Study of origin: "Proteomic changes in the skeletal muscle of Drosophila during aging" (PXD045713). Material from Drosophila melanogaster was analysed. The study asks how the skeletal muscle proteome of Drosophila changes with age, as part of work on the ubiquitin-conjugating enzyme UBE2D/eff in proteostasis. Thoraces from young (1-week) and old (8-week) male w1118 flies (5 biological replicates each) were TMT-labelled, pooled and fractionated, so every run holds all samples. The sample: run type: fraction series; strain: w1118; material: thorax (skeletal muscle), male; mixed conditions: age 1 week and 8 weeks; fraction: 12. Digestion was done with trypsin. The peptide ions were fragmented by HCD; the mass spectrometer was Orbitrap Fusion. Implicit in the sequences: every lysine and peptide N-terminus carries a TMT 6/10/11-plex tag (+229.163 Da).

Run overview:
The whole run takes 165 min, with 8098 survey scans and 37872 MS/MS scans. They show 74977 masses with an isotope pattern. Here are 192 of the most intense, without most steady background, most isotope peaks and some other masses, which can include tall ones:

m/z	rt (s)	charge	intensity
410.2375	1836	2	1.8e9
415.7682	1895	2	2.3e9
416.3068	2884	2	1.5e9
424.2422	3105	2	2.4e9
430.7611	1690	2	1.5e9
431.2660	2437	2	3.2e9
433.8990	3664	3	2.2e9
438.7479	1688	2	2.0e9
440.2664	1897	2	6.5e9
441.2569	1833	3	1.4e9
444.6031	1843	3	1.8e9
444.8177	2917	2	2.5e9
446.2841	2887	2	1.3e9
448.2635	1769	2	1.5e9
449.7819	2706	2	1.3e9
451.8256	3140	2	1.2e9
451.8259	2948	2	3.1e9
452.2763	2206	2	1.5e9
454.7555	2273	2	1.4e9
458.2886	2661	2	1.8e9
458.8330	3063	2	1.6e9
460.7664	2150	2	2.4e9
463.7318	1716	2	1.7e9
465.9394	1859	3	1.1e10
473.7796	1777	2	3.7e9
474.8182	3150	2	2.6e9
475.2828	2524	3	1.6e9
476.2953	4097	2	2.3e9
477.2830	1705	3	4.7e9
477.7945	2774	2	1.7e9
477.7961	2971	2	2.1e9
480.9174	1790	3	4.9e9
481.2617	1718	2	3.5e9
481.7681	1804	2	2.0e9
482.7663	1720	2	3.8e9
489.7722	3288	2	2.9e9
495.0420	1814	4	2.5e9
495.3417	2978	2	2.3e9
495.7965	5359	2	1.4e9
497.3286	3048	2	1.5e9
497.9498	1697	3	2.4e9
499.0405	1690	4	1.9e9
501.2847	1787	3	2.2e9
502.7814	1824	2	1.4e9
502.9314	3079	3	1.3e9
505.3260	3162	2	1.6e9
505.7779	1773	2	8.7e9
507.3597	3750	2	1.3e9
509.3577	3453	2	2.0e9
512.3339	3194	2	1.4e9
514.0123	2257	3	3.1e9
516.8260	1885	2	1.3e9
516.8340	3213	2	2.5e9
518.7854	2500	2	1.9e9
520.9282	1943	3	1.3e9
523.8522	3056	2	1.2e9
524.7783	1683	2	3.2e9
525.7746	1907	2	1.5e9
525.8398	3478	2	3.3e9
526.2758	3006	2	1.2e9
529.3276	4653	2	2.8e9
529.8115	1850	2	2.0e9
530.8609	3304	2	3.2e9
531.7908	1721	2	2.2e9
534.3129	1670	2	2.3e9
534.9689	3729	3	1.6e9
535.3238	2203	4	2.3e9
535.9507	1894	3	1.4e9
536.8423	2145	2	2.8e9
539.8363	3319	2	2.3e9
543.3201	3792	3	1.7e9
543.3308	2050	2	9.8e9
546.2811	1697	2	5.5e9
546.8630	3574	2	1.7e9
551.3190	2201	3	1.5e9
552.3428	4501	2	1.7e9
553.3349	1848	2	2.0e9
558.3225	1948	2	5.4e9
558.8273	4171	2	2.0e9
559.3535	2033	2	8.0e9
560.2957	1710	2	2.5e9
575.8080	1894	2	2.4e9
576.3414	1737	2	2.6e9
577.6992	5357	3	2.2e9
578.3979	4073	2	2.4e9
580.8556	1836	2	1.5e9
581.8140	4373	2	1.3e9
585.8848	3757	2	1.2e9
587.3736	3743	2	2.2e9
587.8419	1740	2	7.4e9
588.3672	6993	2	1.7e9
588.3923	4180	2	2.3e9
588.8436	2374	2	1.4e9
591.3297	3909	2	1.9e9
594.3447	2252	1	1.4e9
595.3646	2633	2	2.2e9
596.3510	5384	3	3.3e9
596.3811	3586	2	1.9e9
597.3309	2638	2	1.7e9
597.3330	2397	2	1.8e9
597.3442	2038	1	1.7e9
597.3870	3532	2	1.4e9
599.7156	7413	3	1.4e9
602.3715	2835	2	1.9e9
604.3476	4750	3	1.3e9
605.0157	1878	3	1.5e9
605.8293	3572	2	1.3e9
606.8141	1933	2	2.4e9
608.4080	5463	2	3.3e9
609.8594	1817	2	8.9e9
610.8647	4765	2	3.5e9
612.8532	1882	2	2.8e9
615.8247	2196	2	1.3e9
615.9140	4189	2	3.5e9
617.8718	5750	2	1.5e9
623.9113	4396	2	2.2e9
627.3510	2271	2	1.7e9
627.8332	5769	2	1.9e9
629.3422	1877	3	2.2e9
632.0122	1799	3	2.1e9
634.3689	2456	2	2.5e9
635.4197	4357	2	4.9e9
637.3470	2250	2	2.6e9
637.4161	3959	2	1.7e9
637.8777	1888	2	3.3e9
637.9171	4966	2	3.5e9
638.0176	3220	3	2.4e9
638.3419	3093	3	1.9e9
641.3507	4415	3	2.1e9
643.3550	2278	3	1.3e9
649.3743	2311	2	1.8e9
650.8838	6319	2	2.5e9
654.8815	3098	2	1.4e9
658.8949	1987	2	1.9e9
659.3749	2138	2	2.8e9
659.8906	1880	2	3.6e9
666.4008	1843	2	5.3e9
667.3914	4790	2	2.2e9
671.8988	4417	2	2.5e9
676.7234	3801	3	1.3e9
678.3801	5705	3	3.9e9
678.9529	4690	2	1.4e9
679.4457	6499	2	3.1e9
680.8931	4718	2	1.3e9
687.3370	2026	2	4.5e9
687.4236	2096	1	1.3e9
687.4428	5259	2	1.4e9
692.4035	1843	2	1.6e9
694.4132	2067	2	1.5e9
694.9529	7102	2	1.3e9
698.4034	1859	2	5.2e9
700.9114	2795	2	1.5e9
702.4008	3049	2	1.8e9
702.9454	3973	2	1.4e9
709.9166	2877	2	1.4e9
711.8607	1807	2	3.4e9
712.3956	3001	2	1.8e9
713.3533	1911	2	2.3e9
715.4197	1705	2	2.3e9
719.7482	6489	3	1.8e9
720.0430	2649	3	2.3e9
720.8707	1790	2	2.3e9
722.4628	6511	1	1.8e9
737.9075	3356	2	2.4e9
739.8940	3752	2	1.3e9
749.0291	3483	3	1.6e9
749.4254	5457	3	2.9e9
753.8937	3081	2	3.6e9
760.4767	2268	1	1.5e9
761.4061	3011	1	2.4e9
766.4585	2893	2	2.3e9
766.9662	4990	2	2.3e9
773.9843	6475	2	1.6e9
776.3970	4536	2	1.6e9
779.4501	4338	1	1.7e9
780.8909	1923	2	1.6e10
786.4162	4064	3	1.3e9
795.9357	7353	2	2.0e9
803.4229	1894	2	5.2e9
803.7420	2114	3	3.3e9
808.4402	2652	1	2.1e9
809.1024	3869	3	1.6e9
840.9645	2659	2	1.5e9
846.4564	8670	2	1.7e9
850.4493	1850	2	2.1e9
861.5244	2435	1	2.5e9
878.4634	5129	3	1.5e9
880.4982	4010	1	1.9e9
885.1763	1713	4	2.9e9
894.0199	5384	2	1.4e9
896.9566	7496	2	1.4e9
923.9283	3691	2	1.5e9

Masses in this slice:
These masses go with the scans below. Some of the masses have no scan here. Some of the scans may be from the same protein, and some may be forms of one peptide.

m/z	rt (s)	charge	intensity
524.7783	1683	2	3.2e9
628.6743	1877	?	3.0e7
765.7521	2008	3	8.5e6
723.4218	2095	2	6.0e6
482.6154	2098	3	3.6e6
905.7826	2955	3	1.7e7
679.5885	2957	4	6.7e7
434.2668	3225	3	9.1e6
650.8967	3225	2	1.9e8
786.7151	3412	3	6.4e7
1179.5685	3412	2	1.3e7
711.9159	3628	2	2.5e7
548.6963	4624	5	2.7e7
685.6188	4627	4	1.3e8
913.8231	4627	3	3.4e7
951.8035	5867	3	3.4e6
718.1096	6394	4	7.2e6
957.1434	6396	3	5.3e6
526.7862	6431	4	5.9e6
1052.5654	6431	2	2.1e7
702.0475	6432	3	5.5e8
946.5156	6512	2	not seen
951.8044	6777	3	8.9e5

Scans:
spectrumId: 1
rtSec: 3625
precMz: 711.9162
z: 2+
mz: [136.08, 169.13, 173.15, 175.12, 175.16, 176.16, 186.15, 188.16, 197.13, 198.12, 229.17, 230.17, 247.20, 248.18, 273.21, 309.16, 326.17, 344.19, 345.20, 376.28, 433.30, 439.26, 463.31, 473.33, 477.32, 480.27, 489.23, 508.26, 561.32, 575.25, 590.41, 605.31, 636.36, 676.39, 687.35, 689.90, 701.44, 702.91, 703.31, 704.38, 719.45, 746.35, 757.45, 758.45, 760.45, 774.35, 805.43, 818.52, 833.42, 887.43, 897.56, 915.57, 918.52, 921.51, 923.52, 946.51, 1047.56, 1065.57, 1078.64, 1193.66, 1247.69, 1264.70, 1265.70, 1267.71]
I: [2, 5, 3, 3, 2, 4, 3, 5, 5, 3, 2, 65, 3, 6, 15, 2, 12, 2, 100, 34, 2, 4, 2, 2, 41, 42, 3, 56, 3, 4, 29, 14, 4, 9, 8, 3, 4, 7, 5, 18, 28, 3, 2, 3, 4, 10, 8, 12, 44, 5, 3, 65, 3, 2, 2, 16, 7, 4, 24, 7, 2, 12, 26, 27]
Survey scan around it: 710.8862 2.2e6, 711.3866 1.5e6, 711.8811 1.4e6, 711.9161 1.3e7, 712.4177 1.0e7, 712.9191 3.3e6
Best match: DYPVEITK
Confidence in the match: 99%
Runners-up: nothing close
Assignments: y(1) at 376.28 | y(2) at 477.32 | y(3) at 590.41 | y(4) at 719.45 | y(5) at 818.52 | y(6) at 915.57 | y(7) at 1078.64 | b(1) at 345.20 | b(2) at 508.26 | b(3) at 605.31 | b(4) at 704.38 | b(5) at 833.42 | b(6) at 946.51 | b(7) at 1047.56 | y(4)-H2O at 701.44 | y(6)-H2O at 897.56 | a(2) at 480.27 | a(4) at 676.39 | a(5) at 805.43 | a(6) at 918.52 | precursor-H2O^2 at 702.91 | internal PV-CO at 169.13 | internal PV at 197.13 | internal PVE at 326.17 | internal PVEI at 439.26 | internal YPVE at 489.23 | imm(Y) at 136.08 | cleaved tag at 230.17

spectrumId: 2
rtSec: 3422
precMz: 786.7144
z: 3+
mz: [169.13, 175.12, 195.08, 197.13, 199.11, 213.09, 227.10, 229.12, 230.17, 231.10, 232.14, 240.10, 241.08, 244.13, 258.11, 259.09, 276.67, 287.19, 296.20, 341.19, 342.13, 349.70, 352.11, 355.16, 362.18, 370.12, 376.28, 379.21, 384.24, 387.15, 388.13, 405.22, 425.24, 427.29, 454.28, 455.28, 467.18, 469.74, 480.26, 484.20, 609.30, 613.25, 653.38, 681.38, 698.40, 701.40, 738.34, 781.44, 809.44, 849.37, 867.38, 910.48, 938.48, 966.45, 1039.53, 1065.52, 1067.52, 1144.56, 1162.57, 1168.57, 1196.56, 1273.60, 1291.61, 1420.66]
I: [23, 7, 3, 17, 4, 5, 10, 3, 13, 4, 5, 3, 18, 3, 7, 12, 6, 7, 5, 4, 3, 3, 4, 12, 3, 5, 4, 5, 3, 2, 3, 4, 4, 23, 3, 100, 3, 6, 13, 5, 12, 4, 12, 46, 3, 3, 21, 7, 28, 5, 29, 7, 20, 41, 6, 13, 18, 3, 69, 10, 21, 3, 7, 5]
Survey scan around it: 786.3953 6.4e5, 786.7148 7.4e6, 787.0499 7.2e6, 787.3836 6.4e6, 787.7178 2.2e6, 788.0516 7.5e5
Best match: GPAPEQEEEPVVEEETFGR
Confidence in the match: 99%
Runners-up: nothing close
Assignments: y(1) at 175.12 | y(2) at 232.14 | y(3) at 379.21 | y(4) at 480.26 | y(5) at 609.30 | y(6) at 738.34 | y(7) at 867.38 | y(8) at 966.45 | y(9) at 1065.52 | y(10) at 1162.57 | y(11) at 1291.61 | y(12) at 1420.66 | b(1) at 287.19 | b(2) at 384.24 | b(3) at 455.28 | b(5) at 681.38 | b(6) at 809.44 | b(7) at 938.48 | b(8) at 1067.52 | b(9) at 1196.56 | y(3)-NH3 at 362.18 | y(7)-H2O at 849.37 | y(10)-H2O at 1144.56 | y(11)-H2O at 1273.60 | a(3) at 427.29 | a(5) at 653.38 | a(6) at 781.44 | a(7) at 910.48 | a(8) at 1039.53 | a(9) at 1168.57 | internal PV-CO at 169.13 | internal PV at 197.13 | internal PE-CO at 199.11 | internal ET-H2O at 213.09 | internal PE at 227.10 | internal VE at 229.12 | internal ET at 231.10 | internal EQ-H2O at 240.10 | internal EE-H2O at 241.08 | internal EQ at 258.11 | internal EE at 259.09 | internal PVV at 296.20 | internal PEQ at 355.16 | internal EEE-H2O at 370.12 | internal EQE at 387.15 | internal EEE at 388.13 | internal EPVV at 425.24 | internal PEQE at 484.20 | internal PEQEE at 613.25 | cleaved tag at 230.17

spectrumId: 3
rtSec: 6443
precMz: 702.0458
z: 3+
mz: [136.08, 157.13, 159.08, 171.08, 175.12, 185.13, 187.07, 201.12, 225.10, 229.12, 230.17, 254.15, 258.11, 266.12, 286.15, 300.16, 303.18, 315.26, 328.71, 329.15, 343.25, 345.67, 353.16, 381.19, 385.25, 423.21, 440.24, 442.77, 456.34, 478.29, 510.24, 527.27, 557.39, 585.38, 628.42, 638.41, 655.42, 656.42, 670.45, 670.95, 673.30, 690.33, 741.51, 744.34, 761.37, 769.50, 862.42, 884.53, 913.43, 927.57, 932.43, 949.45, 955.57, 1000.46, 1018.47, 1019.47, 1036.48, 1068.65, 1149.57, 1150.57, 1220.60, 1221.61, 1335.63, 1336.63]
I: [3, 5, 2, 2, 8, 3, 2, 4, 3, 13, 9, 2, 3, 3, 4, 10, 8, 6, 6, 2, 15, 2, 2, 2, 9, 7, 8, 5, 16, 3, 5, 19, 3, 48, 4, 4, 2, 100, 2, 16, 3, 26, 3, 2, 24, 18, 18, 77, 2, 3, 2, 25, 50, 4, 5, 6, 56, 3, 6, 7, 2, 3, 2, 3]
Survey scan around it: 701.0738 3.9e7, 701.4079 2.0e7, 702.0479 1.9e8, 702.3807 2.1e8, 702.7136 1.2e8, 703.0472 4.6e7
Best match: IIEAIDAISSTAYSHQR
Confidence in the match: 99%
Runners-up: nothing close
Assignments: y(1) at 175.12 | y(2) at 303.18 | y(3) at 440.24 | y(4) at 527.27 | y(5) at 690.33 | y(5)^2 at 345.67 | y(6) at 761.37 | y(6)^2 at 381.19 | y(7) at 862.42 | y(8) at 949.45 | y(9) at 1036.48 | y(10) at 1149.57 | y(11) at 1220.60 | y(12) at 1335.63 | b(1) at 343.25 | b(2) at 456.34 | b(3) at 585.38 | b(4) at 656.42 | b(5) at 769.50 | b(6) at 884.53 | b(7) at 955.57 | b(8) at 1068.65 | y(2)-NH3 at 286.15 | y(3)-NH3 at 423.21 | y(4)-NH3 at 510.24 | y(5)-NH3 at 673.30 | y(6)-NH3 at 744.34 | y(8)-NH3 at 932.43 | y(9)-H2O at 1018.47 | b(4)-H2O at 638.41 | a(1) at 315.26 | a(3) at 557.39 | a(4) at 628.42 | a(5) at 741.51 | a(7) at 927.57 | internal AI-CO at 157.13 | internal DA-CO at 159.08 | internal AI at 185.13 | internal DA at 187.07 | internal IS at 201.12 | internal SH at 225.10 | internal ID at 229.12 | internal HQ at 266.12 | internal AID at 300.16 | internal SHQ at 353.16 | imm(Y) at 136.08 | cleaved tag at 230.17 | y(10) iso1 at 1150.57 | y(11) iso1 at 1221.61 | y(12) iso1 at 1336.63

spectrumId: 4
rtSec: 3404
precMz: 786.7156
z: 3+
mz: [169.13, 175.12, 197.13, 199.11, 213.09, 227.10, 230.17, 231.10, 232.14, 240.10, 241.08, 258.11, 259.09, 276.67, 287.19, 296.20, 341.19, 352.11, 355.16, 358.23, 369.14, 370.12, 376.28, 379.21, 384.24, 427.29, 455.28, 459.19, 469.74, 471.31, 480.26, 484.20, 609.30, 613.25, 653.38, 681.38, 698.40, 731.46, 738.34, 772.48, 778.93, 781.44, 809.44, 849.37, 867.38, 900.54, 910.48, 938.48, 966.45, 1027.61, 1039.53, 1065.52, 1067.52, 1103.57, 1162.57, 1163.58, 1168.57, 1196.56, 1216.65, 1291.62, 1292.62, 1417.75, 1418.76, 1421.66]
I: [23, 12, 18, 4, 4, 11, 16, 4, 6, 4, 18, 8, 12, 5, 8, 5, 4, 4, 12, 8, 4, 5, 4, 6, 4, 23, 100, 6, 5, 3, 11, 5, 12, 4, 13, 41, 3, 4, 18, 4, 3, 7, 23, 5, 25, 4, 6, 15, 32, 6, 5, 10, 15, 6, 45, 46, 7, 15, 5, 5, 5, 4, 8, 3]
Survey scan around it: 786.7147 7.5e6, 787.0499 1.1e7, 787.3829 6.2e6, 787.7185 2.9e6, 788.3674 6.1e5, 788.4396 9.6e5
The same precursor as scan 2 and at about the same time. Shared peaks include that scan's y(4), y(5), y(6), y(7), y(8), y(9), y(10) and y(11).
Best match: GPAPEQEEEPVVEEETFGR
Confidence in the match: 99%
Runners-up: nothing close
Assignments: y(1) at 175.12 | y(2) at 232.14 | y(3) at 379.21 | y(4) at 480.26 | y(5) at 609.30 | y(6) at 738.34 | y(7) at 867.38 | y(8) at 966.45 | y(9) at 1065.52 | y(10) at 1162.57 | y(11) at 1291.62 | b(1) at 287.19 | b(2) at 384.24 | b(3) at 455.28 | b(5) at 681.38 | b(6) at 809.44 | b(7) at 938.48 | b(8) at 1067.52 | b(9) at 1196.56 | y(7)-H2O at 849.37 | a(3) at 427.29 | a(5) at 653.38 | a(6) at 781.44 | a(7) at 910.48 | a(8) at 1039.53 | a(9) at 1168.57 | internal PV-CO at 169.13 | internal PV at 197.13 | internal PE-CO at 199.11 | internal ET-H2O at 213.09 | internal PE at 227.10 | internal ET at 231.10 | internal EQ-H2O at 240.10 | internal EE-H2O at 241.08 | internal EQ at 258.11 | internal EE at 259.09 | internal PVV at 296.20 | internal PEQ at 355.16 | internal PEQE at 484.20 | internal PEQEE at 613.25 | cleaved tag at 230.17 | y(10) iso1 at 1163.58 | y(11) iso1 at 1292.62

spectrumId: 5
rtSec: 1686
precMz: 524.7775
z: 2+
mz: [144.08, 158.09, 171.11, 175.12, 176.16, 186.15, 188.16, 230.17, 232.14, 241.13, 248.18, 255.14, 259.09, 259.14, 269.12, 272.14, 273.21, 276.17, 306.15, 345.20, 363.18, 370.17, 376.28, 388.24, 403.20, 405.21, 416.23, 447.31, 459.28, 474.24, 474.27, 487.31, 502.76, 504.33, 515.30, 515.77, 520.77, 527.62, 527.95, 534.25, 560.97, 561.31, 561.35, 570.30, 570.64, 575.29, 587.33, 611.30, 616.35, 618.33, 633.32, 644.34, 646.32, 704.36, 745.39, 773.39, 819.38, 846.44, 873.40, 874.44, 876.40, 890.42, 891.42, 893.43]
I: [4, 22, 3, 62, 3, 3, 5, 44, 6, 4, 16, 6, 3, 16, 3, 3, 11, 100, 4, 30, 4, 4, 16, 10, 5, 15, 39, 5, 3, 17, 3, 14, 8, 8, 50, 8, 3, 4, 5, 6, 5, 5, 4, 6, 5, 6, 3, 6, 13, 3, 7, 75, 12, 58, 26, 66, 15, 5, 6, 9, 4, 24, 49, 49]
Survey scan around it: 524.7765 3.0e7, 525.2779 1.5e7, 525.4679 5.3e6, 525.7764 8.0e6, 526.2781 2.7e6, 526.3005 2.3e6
Best match: DAVEETR
Confidence in the match: 99%
Runners-up: nothing close
Assignments: y(1) at 175.12 | y(2) at 276.17 | y(3) at 405.21 | y(4) at 534.25 | y(5) at 633.32 | y(6) at 704.36 | b(1) at 345.20 | b(2) at 416.23 | b(3) at 515.30 | b(4) at 644.34 | b(5) at 773.39 | b(6) at 874.44 | y(1)-NH3 at 158.09 | y(2)-NH3 at 259.14 | a(2) at 388.24 | a(3) at 487.31 | a(4) at 616.35 | a(5) at 745.39 | a(6) at 846.44 | precursor-H2O^2 at 515.77 | internal AV at 171.11 | internal EE at 259.09 | cleaved tag at 230.17

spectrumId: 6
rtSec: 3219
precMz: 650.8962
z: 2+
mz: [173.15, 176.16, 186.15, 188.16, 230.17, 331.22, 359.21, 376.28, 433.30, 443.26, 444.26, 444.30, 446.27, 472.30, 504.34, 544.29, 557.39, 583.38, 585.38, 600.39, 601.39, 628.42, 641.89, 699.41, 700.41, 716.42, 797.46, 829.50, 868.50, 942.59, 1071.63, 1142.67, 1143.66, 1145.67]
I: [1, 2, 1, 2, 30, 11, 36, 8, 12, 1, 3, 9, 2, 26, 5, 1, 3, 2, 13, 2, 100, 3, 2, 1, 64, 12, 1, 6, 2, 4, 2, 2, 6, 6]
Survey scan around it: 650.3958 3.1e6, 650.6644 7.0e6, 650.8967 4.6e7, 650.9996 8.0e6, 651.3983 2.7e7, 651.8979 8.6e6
Best match: EIIDPAGK
Confidence in the match: 99%
Runners-up: nothing close
Assignments: y(1) at 376.28 | y(2) at 433.30 | y(3) at 504.34 | y(4) at 601.39 | y(5) at 716.42 | y(6) at 829.50 | y(7) at 942.59 | b(1) at 359.21 | b(2) at 472.30 | b(3) at 585.38 | b(4) at 700.41 | b(5) at 797.46 | b(6) at 868.50 | y(4)-H2O at 583.38 | a(1) at 331.22 | a(2) at 444.30 | a(3) at 557.39 | precursor-H2O^2 at 641.89 | cleaved tag at 230.17

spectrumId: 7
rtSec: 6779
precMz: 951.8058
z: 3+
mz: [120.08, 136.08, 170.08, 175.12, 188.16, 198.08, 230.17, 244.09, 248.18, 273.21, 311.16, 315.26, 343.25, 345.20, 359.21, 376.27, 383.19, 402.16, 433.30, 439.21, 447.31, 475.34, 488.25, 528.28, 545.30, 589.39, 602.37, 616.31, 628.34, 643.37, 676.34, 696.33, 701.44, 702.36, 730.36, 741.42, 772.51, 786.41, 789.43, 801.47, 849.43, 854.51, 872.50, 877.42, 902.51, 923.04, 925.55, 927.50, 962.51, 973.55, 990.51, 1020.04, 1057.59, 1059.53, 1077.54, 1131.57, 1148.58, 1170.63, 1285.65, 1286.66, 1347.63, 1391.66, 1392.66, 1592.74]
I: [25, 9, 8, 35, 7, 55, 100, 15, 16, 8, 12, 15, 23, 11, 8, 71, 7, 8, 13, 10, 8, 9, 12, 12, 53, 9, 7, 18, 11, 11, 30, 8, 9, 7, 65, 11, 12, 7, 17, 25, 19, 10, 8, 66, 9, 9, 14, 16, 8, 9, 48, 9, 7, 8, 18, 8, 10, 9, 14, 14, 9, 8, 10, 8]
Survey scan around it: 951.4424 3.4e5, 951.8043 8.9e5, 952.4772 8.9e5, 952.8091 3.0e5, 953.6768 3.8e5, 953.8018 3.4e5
Best match: EEQNFISANEIDNM(+15.99)ALIMPTATR
Confidence in the match: 99%
Runners-up: nothing close
Assignments: y(1) at 175.12 | y(5) at 545.30 | y(6) at 676.34 | y(7) at 789.43 | y(8) at 902.51 | y(9) at 973.55 | b(1) at 359.21 | b(2) at 488.25 | b(3) at 616.31 | b(4) at 730.36 | b(5) at 877.42 | b(6) at 990.51 | b(7) at 1077.54 | b(8) at 1148.58 | b(10) at 1391.66 | y(5)-NH3 at 528.28 | y(11)-CH4SO at 1170.63 | y(12)-CH4SO at 1285.65 | b(7)-H2O at 1059.53 | a(4) at 702.36 | a(5) at 849.43 | a(6) at 962.51 | internal NE at 244.09 | internal SANE at 402.16 | imm(F) at 120.08 | cleaved tag at 230.17 | y(12)-CH4SO iso1 at 1286.66 | b(10) iso1 at 1392.66

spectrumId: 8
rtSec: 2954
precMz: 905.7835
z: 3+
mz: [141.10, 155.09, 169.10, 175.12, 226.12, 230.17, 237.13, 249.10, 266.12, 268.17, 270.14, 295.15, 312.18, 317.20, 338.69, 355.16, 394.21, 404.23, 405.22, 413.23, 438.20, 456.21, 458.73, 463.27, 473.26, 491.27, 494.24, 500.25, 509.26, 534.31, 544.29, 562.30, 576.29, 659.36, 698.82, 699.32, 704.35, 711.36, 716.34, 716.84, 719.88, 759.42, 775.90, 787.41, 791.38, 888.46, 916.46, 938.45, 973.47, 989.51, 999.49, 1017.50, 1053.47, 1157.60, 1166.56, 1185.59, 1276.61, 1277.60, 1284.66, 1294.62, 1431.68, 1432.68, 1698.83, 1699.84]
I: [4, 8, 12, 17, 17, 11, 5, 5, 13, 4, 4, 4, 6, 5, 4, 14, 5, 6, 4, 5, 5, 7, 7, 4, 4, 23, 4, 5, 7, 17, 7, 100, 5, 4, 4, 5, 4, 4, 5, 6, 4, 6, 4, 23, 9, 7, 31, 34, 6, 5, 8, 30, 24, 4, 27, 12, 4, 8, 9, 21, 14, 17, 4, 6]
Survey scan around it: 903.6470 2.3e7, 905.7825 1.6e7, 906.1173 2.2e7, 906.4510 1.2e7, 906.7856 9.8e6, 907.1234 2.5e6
Best match: SSSAPQETPAVHQIDFSQYTHR
Confidence in the match: 99%
Runners-up: nothing close
Assignments: y(1) at 175.12 | y(2) at 312.18 | y(3) at 413.23 | y(4) at 576.29 | y(5) at 704.35 | y(6) at 791.38 | y(7) at 938.45 | y(8) at 1053.47 | y(9) at 1166.56 | y(10) at 1294.62 | y(11) at 1431.68 | y(11)^2 at 716.34 | y(14) at 1698.83 | b(1) at 317.20 | b(2) at 404.23 | b(3) at 491.27 | b(4) at 562.30 | b(5) at 659.36 | b(6) at 787.41 | b(7) at 916.46 | b(8) at 1017.50 | b(10) at 1185.59 | b(11) at 1284.66 | b(12)^2 at 711.36 | y(2)-NH3 at 295.15 | y(10)-H2O at 1276.61 | y(10)-NH3 at 1277.60 | b(3)-H2O at 473.26 | b(4)-H2O at 544.29 | b(8)-H2O at 999.49 | a(3) at 463.27 | a(4) at 534.31 | a(6) at 759.42 | a(7) at 888.46 | a(8) at 989.51 | a(10) at 1157.60 | internal AP-CO at 141.10 | internal AP at 169.10 | internal PQ at 226.12 | internal VH at 237.13 | internal HQ at 266.12 | internal PAV at 268.17 | internal TPA at 270.14 | internal PQE at 355.16 | internal PAVH at 405.22 | internal PQET at 456.21 | internal HQID at 494.24 | cleaved tag at 230.17 | y(11)^2 iso1 at 716.84 | y(11) iso1 at 1432.68 | y(14) iso1 at 1699.84

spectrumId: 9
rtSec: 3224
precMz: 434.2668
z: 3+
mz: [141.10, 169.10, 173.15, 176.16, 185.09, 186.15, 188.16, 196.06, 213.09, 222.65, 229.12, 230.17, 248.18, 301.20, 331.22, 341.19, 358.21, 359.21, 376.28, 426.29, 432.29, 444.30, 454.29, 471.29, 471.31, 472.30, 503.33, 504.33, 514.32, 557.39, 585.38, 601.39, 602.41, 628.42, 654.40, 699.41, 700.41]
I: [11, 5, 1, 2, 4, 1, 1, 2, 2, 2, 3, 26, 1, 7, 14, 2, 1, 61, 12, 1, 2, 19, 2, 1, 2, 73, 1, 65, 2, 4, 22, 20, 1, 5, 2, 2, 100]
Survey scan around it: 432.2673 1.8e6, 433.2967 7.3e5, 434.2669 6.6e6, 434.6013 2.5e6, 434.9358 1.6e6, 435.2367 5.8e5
The same neutral mass as scan 6, at another charge and at about the same time. The peaks in common include that scan's b(1), b(2), b(3), b(4), y(1), y(3) and y(4).
Best match: EIIDPAGK
Confidence in the match: 99%
Runners-up: nothing close
Assignments: y(1) at 376.28 | y(3) at 504.33 | y(4) at 601.39 | y(4)^2 at 301.20 | b(1) at 359.21 | b(2) at 472.30 | b(3) at 585.38 | b(4) at 700.41 | b(2)-H2O at 454.29 | a(1) at 331.22 | a(2) at 444.30 | a(3) at 557.39 | internal PA-CO at 141.10 | internal PA at 169.10 | internal DP-CO at 185.09 | internal DP at 213.09 | internal ID at 229.12 | cleaved tag at 230.17

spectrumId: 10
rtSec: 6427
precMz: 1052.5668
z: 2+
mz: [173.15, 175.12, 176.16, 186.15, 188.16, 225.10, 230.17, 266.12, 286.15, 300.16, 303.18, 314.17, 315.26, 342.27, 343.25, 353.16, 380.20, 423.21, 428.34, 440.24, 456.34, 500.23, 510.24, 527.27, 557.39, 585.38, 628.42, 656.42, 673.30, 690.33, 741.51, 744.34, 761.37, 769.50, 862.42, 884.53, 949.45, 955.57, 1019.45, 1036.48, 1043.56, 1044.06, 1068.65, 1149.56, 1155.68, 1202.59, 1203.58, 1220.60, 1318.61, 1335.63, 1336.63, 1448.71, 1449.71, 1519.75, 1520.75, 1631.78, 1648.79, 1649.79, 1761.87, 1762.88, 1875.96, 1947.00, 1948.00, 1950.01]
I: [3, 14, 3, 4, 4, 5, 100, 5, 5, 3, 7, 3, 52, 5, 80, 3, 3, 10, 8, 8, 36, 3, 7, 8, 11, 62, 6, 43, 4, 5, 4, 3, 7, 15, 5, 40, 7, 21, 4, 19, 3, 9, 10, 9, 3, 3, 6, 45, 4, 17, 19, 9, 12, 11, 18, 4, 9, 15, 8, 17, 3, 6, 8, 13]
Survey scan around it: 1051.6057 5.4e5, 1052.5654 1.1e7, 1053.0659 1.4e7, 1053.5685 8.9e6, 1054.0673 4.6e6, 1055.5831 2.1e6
Same neutral mass as scan 3, in a different charge state and at about the same time. Shared peaks include scan 3's y(5), y(6), y(7), y(8), y(9), y(10), y(11) and y(12).
Best match: IIEAIDAISSTAYSHQR
Confidence in the match: 99%
Runners-up: nothing close
Assignments: y(1) at 175.12 | y(2) at 303.18 | y(3) at 440.24 | y(4) at 527.27 | y(5) at 690.33 | y(6) at 761.37 | y(7) at 862.42 | y(8) at 949.45 | y(9) at 1036.48 | y(10) at 1149.56 | y(11) at 1220.60 | y(12) at 1335.63 | y(13) at 1448.71 | y(14) at 1519.75 | y(15) at 1648.79 | y(16) at 1761.87 | b(1) at 343.25 | b(2) at 456.34 | b(3) at 585.38 | b(4) at 656.42 | b(5) at 769.50 | b(6) at 884.53 | b(7) at 955.57 | b(8) at 1068.65 | b(9) at 1155.68 | y(2)-NH3 at 286.15 | y(3)-NH3 at 423.21 | y(4)-NH3 at 510.24 | y(5)-NH3 at 673.30 | y(6)-NH3 at 744.34 | y(9)-NH3 at 1019.45 | y(11)-H2O at 1202.59 | y(11)-NH3 at 1203.58 | y(12)-NH3 at 1318.61 | a(1) at 315.26 | a(2) at 428.34 | a(3) at 557.39 | a(4) at 628.42 | a(5) at 741.51 | precursor-H2O^2 at 1043.56 | precursor-NH3^2 at 1044.06 | internal SH at 225.10 | internal HQ at 266.12 | internal AID at 300.16 | internal IEA at 314.17 | internal SHQ at 353.16 | cleaved tag at 230.17 | y(12) iso1 at 1336.63 | y(13) iso1 at 1449.71 | y(14) iso1 at 1520.75 | y(15) iso1 at 1649.79 | y(16) iso1 at 1762.88

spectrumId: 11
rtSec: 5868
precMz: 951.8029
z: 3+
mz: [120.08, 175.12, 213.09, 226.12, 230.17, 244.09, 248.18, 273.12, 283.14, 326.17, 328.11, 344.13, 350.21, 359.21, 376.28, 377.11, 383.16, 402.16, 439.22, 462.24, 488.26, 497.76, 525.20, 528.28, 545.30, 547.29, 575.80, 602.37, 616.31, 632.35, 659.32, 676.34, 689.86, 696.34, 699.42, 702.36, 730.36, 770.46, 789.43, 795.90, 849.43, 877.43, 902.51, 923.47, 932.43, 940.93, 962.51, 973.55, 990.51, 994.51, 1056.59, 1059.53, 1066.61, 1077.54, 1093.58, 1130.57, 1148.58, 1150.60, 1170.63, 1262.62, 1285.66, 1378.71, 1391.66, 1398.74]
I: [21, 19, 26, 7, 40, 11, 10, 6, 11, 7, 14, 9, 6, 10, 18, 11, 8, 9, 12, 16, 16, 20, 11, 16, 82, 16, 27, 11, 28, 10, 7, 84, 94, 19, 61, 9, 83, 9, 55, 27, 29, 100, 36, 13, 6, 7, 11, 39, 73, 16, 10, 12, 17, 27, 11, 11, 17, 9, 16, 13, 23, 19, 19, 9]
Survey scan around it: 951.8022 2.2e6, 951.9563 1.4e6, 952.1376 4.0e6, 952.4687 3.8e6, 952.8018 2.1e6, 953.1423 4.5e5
The same precursor as scan 7, but 15 min earlier. Shared peaks include that scan's b(8), b(10), y(1), y(5), y(6), y(7), y(8) and y(9).
Best match: EEQNFISANEIDNM(+15.99)ALIMPTATR
Confidence in the match: 99%
Runners-up: nothing close
Assignments: y(1) at 175.12 | y(5) at 545.30 | y(6) at 676.34 | y(7) at 789.43 | y(8) at 902.51 | y(9) at 973.55 | b(1) at 359.21 | b(2) at 488.26 | b(3) at 616.31 | b(4) at 730.36 | b(5) at 877.43 | b(6) at 990.51 | b(7) at 1077.54 | b(8) at 1148.58 | b(9) at 1262.62 | b(10) at 1391.66 | y(5)-NH3 at 528.28 | y(6)-NH3 at 659.32 | y(10)-CH4SO at 1056.59 | y(11)-CH4SO at 1170.63 | y(12)-CH4SO at 1285.66 | y(13)-CH4SO at 1398.74 | b(7)-H2O at 1059.53 | b(8)-H2O at 1130.57 | a(4) at 702.36 | a(5) at 849.43 | a(6) at 962.51 | internal NE at 244.09 | internal SAN at 273.12 | internal DNM(+15.99) at 377.11 | internal SANE at 402.16 | imm(F) at 120.08 | cleaved tag at 230.17

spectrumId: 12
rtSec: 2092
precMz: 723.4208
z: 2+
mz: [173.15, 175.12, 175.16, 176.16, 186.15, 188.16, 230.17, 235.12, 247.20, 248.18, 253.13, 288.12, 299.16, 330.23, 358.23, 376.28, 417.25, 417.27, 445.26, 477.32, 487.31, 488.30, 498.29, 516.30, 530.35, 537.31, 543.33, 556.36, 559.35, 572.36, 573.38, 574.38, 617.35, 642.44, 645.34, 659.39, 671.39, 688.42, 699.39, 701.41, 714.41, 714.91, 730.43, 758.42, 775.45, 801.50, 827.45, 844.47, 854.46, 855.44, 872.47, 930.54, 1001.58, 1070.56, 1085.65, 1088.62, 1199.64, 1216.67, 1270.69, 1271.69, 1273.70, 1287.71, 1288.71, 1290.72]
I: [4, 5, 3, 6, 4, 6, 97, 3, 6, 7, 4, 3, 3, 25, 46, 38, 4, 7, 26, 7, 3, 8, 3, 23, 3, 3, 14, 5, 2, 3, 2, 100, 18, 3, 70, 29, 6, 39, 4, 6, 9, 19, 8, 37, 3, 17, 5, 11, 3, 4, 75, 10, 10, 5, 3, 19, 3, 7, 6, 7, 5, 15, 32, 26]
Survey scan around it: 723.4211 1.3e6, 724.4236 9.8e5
Best match: QSAELNPTK
Confidence in the match: 99%
Runners-up: nothing close
Assignments: y(1) at 376.28 | y(2) at 477.32 | y(3) at 574.38 | y(4) at 688.42 | y(5) at 801.50 | y(6) at 930.54 | y(7) at 1001.58 | y(8) at 1088.62 | b(1) at 358.23 | b(2) at 445.26 | b(3) at 516.30 | b(4) at 645.34 | b(5) at 758.42 | b(6) at 872.47 | b(8) at 1070.56 | y(3)-H2O at 556.36 | y(4)-NH3 at 671.39 | b(3)-H2O at 498.29 | b(6)-H2O at 854.46 | b(6)-NH3 at 855.44 | a(1) at 330.23 | a(2) at 417.27 | a(3) at 488.30 | a(4) at 617.35 | a(5) at 730.43 | a(6) at 844.47 | precursor-H2O^2 at 714.41 | precursor-NH3^2 at 714.91 | internal SAE at 288.12 | cleaved tag at 230.17

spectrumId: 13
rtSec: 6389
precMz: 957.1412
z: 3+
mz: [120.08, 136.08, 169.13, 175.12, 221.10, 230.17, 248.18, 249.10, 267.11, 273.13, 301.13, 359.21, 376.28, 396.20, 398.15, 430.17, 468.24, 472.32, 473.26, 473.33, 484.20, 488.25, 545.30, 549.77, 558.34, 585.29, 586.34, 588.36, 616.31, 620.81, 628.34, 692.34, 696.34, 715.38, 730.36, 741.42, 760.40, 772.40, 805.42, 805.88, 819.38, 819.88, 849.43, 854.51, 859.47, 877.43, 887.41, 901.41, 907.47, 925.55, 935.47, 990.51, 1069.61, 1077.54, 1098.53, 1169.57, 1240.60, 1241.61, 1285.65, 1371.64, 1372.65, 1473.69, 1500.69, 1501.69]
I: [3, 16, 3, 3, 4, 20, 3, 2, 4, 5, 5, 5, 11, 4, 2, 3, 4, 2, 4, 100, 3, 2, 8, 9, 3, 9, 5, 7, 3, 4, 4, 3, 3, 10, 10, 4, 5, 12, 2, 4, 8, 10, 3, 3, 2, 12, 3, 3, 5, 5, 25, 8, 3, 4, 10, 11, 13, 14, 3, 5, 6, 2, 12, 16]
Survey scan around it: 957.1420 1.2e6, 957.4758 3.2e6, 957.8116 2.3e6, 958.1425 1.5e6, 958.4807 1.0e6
Relative to scan 7, the neutral mass is about 16.01 Da heavier. Shared peaks include that scan's b(2), b(3), b(4), b(5), b(6), b(7), y(1) and y(5). Shifted by that mass: that scan's y(6) to 692.34, y(7) to 805.42.
Best match: EEQNFISANEIDNM(+15.99)ALIM(+15.99)PTATR
Confidence in the match: 90%
Runners-up: nothing close
Assignments: y(1) at 175.12 | y(5) at 545.30 | y(6) at 692.34 | y(7) at 805.42 | b(1) at 359.21 | b(2) at 488.25 | b(3) at 616.31 | b(4) at 730.36 | b(5) at 877.43 | b(6) at 990.51 | b(7) at 1077.54 | y(6)-CH4SO at 628.34 | y(7)-CH4SO at 741.42 | y(8)-CH4SO at 854.51 | y(9)-CH4SO at 925.55 | a(5) at 849.43 | imm(F) at 120.08 | cleaved tag at 230.17

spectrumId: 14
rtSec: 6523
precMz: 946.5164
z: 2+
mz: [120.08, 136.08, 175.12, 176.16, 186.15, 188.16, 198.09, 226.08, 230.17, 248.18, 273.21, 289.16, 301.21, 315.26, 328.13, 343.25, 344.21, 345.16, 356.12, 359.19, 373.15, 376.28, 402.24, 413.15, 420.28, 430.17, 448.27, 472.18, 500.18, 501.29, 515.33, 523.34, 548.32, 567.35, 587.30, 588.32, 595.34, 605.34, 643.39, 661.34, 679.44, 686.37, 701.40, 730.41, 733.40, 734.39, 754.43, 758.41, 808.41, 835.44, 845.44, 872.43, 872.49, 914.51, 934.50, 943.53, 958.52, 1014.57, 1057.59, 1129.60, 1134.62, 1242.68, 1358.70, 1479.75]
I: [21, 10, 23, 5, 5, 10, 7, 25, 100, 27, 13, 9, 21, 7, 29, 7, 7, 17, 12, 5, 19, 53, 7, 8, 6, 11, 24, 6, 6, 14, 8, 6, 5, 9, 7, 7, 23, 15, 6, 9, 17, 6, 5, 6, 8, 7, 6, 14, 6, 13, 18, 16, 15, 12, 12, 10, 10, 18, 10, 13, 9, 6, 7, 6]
Best match: AFFYSIVTEGGDK
Confidence in the match: 99%
Runners-up: nothing close
Assignments: y(1) at 376.28 | y(3) at 548.32 | y(4) at 605.34 | y(5) at 734.39 | y(6) at 835.44 | y(7) at 934.50 | y(9) at 1134.62 | b(1) at 301.21 | b(2) at 448.27 | b(3) at 595.34 | b(4) at 758.41 | b(5) at 845.44 | b(6) at 958.52 | b(7) at 1057.59 | y(4)-NH3 at 588.32 | a(1) at 273.21 | a(2) at 420.28 | a(3) at 567.35 | a(4) at 730.41 | imm(F) at 120.08 | imm(Y) at 136.08 | cleaved tag at 230.17

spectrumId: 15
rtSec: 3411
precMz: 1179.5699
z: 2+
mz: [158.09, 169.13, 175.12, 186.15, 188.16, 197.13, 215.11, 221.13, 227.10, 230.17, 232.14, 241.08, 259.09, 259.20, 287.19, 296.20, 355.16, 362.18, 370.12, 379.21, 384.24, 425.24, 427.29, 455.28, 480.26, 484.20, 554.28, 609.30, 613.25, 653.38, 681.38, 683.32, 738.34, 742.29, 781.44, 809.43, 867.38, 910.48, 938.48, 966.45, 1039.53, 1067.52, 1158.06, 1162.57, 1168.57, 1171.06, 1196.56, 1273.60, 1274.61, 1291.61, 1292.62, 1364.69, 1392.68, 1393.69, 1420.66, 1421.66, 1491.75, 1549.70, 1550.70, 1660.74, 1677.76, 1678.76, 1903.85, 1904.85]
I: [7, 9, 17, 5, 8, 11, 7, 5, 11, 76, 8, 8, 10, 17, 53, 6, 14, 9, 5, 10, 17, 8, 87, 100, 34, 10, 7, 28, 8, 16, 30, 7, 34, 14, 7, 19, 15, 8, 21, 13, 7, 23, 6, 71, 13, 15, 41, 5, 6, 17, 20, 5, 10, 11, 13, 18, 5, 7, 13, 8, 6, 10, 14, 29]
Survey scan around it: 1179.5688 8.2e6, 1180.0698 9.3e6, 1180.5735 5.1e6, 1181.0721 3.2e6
The same neutral mass as scan 4, at another charge and at about the same time. The peaks in common include scan 4's y(3), y(4), y(5), y(6), y(7), y(8), y(10) and y(11).
Best match: GPAPEQEEEPVVEEETFGR
Confidence in the match: 99%
Runners-up: nothing close
Assignments: y(1) at 175.12 | y(2) at 232.14 | y(3) at 379.21 | y(4) at 480.26 | y(5) at 609.30 | y(6) at 738.34 | y(7) at 867.38 | y(8) at 966.45 | y(10) at 1162.57 | y(11) at 1291.61 | y(12) at 1420.66 | y(13) at 1549.70 | y(14) at 1677.76 | y(16) at 1903.85 | b(1) at 287.19 | b(2) at 384.24 | b(3) at 455.28 | b(5) at 681.38 | b(6) at 809.43 | b(7) at 938.48 | b(8) at 1067.52 | b(9) at 1196.56 | b(11) at 1392.68 | b(12) at 1491.75 | y(1)-NH3 at 158.09 | y(2)-NH3 at 215.11 | y(3)-NH3 at 362.18 | y(11)-H2O at 1273.60 | y(14)-NH3 at 1660.74 | a(1) at 259.20 | a(3) at 427.29 | a(5) at 653.38 | a(6) at 781.44 | a(7) at 910.48 | a(8) at 1039.53 | a(9) at 1168.57 | a(11) at 1364.69 | precursor-NH3^2 at 1171.06 | internal PV-CO at 169.13 | internal PV at 197.13 | internal PE at 227.10 | internal EE-H2O at 241.08 | internal EE at 259.09 | internal PVV at 296.20 | internal PEQ at 355.16 | internal EPVV at 425.24 | internal PEQE at 484.20 | internal PVVEE at 554.28 | internal PEQEE at 613.25 | internal PVVEEE at 683.32 | internal PEQEEE at 742.29 | cleaved tag at 230.17 | y(11)-H2O iso1 at 1274.61 | y(11) iso1 at 1292.62 | b(11) iso1 at 1393.69 | y(12) iso1 at 1421.66 | y(13) iso1 at 1550.70 | y(14) iso1 at 1678.76 | y(16) iso1 at 1904.85

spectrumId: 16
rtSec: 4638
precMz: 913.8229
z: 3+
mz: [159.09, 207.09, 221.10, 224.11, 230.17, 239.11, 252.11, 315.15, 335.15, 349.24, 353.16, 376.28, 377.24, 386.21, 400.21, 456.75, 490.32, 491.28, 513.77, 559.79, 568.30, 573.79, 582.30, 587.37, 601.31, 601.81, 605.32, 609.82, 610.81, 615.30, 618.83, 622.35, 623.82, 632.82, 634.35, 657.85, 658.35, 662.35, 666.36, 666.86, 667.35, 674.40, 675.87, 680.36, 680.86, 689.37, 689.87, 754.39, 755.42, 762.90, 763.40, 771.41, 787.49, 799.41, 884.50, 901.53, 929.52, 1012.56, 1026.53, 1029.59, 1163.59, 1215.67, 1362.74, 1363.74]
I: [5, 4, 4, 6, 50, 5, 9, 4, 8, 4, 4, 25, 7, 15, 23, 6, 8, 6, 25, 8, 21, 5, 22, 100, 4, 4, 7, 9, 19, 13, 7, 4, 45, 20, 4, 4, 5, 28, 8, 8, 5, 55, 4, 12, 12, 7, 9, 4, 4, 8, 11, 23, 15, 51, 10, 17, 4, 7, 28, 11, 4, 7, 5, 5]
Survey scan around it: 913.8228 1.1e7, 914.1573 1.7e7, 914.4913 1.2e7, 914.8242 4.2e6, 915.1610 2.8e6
Best match: FNGGGHINHTIFWQNLSPNK
Confidence in the match: 99%
Runners-up: nothing close
Assignments: y(1) at 376.28 | y(2) at 490.32 | y(3) at 587.37 | y(4) at 674.40 | y(5) at 787.49 | y(6) at 901.53 | y(7) at 1029.59 | y(8) at 1215.67 | y(9) at 1362.74 | b(1) at 377.24 | b(2) at 491.28 | b(4) at 605.32 | b(5) at 662.35 | b(6) at 799.41 | b(6)^2 at 400.21 | b(7)^2 at 456.75 | b(8) at 1026.53 | b(8)^2 at 513.77 | b(9) at 1163.59 | b(9)^2 at 582.30 | b(10)^2 at 632.82 | b(11)^2 at 689.37 | b(12)^2 at 762.90 | y(6)-NH3 at 884.50 | y(7)-NH3 at 1012.56 | b(9)-NH3^2 at 573.79 | b(10)-H2O^2 at 623.82 | b(11)-H2O^2 at 680.36 | b(12)-NH3^2 at 754.39 | a(1) at 349.24 | a(5) at 634.35 | a(6) at 771.41 | internal HT-H2O at 221.10 | internal NH-CO at 224.11 | internal HT at 239.11 | internal NH at 252.11 | internal WQ at 315.15 | internal NHT-H2O at 335.15 | internal NHT at 353.16 | imm(W) at 159.09 | cleaved tag at 230.17 | b(11)-H2O^2 iso1 at 680.86 | b(11)^2 iso1 at 689.87 | b(12)^2 iso1 at 763.40 | y(9) iso1 at 1363.74

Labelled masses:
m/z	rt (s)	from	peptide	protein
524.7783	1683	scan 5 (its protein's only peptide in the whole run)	DAVEETR	MYPT-75D (rests on one peptide)
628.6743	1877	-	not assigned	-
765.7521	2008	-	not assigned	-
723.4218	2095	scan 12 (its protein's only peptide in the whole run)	QSAELNPTK	vap (rests on one peptide)
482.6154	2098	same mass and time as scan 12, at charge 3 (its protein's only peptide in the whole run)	QSAELNPTK	vap (rests on one peptide)
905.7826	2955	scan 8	SSSAPQETPAVHQIDFSQYTHR	RyR
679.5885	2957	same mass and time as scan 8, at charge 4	SSSAPQETPAVHQIDFSQYTHR	RyR
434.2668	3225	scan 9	EIIDPAGK	RyR
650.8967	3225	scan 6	EIIDPAGK	RyR
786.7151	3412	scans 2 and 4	GPAPEQEEEPVVEEETFGR	RyR
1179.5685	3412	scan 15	GPAPEQEEEPVVEEETFGR	RyR
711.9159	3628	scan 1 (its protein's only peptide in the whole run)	DYPVEITK	Abhd18 (rests on one peptide)
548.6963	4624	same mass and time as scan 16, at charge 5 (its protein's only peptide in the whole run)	FNGGGHINHTIFWQNLSPNK	Sod2 (rests on one peptide)
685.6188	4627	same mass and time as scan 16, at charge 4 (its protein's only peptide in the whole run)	FNGGGHINHTIFWQNLSPNK	Sod2 (rests on one peptide)
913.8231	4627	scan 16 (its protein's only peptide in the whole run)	FNGGGHINHTIFWQNLSPNK	Sod2 (rests on one peptide)
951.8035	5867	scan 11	EEQNFISANEIDNM(+15.99)ALIMPTATR	RyR
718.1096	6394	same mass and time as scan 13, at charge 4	EEQNFISANEIDNM(+15.99)ALIM(+15.99)PTATR	RyR
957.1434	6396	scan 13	EEQNFISANEIDNM(+15.99)ALIM(+15.99)PTATR	RyR
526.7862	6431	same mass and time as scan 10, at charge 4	IIEAIDAISSTAYSHQR	Pfk
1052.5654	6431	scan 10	IIEAIDAISSTAYSHQR	Pfk
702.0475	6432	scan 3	IIEAIDAISSTAYSHQR	Pfk
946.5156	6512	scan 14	AFFYSIVTEGGDK	RyR
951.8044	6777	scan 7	EEQNFISANEIDNM(+15.99)ALIMPTATR	RyR

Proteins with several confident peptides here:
- Scans 2, 4, 6, 7, 8, 9, 11, 13, 14 and 15: 5 peptides of Ryanodine receptor (RyR, Q24498). These scans cover residues 3563-3585, 4071-4078, 4346-4358, 4488-4506 and 4615-4636 of its 5127 residues.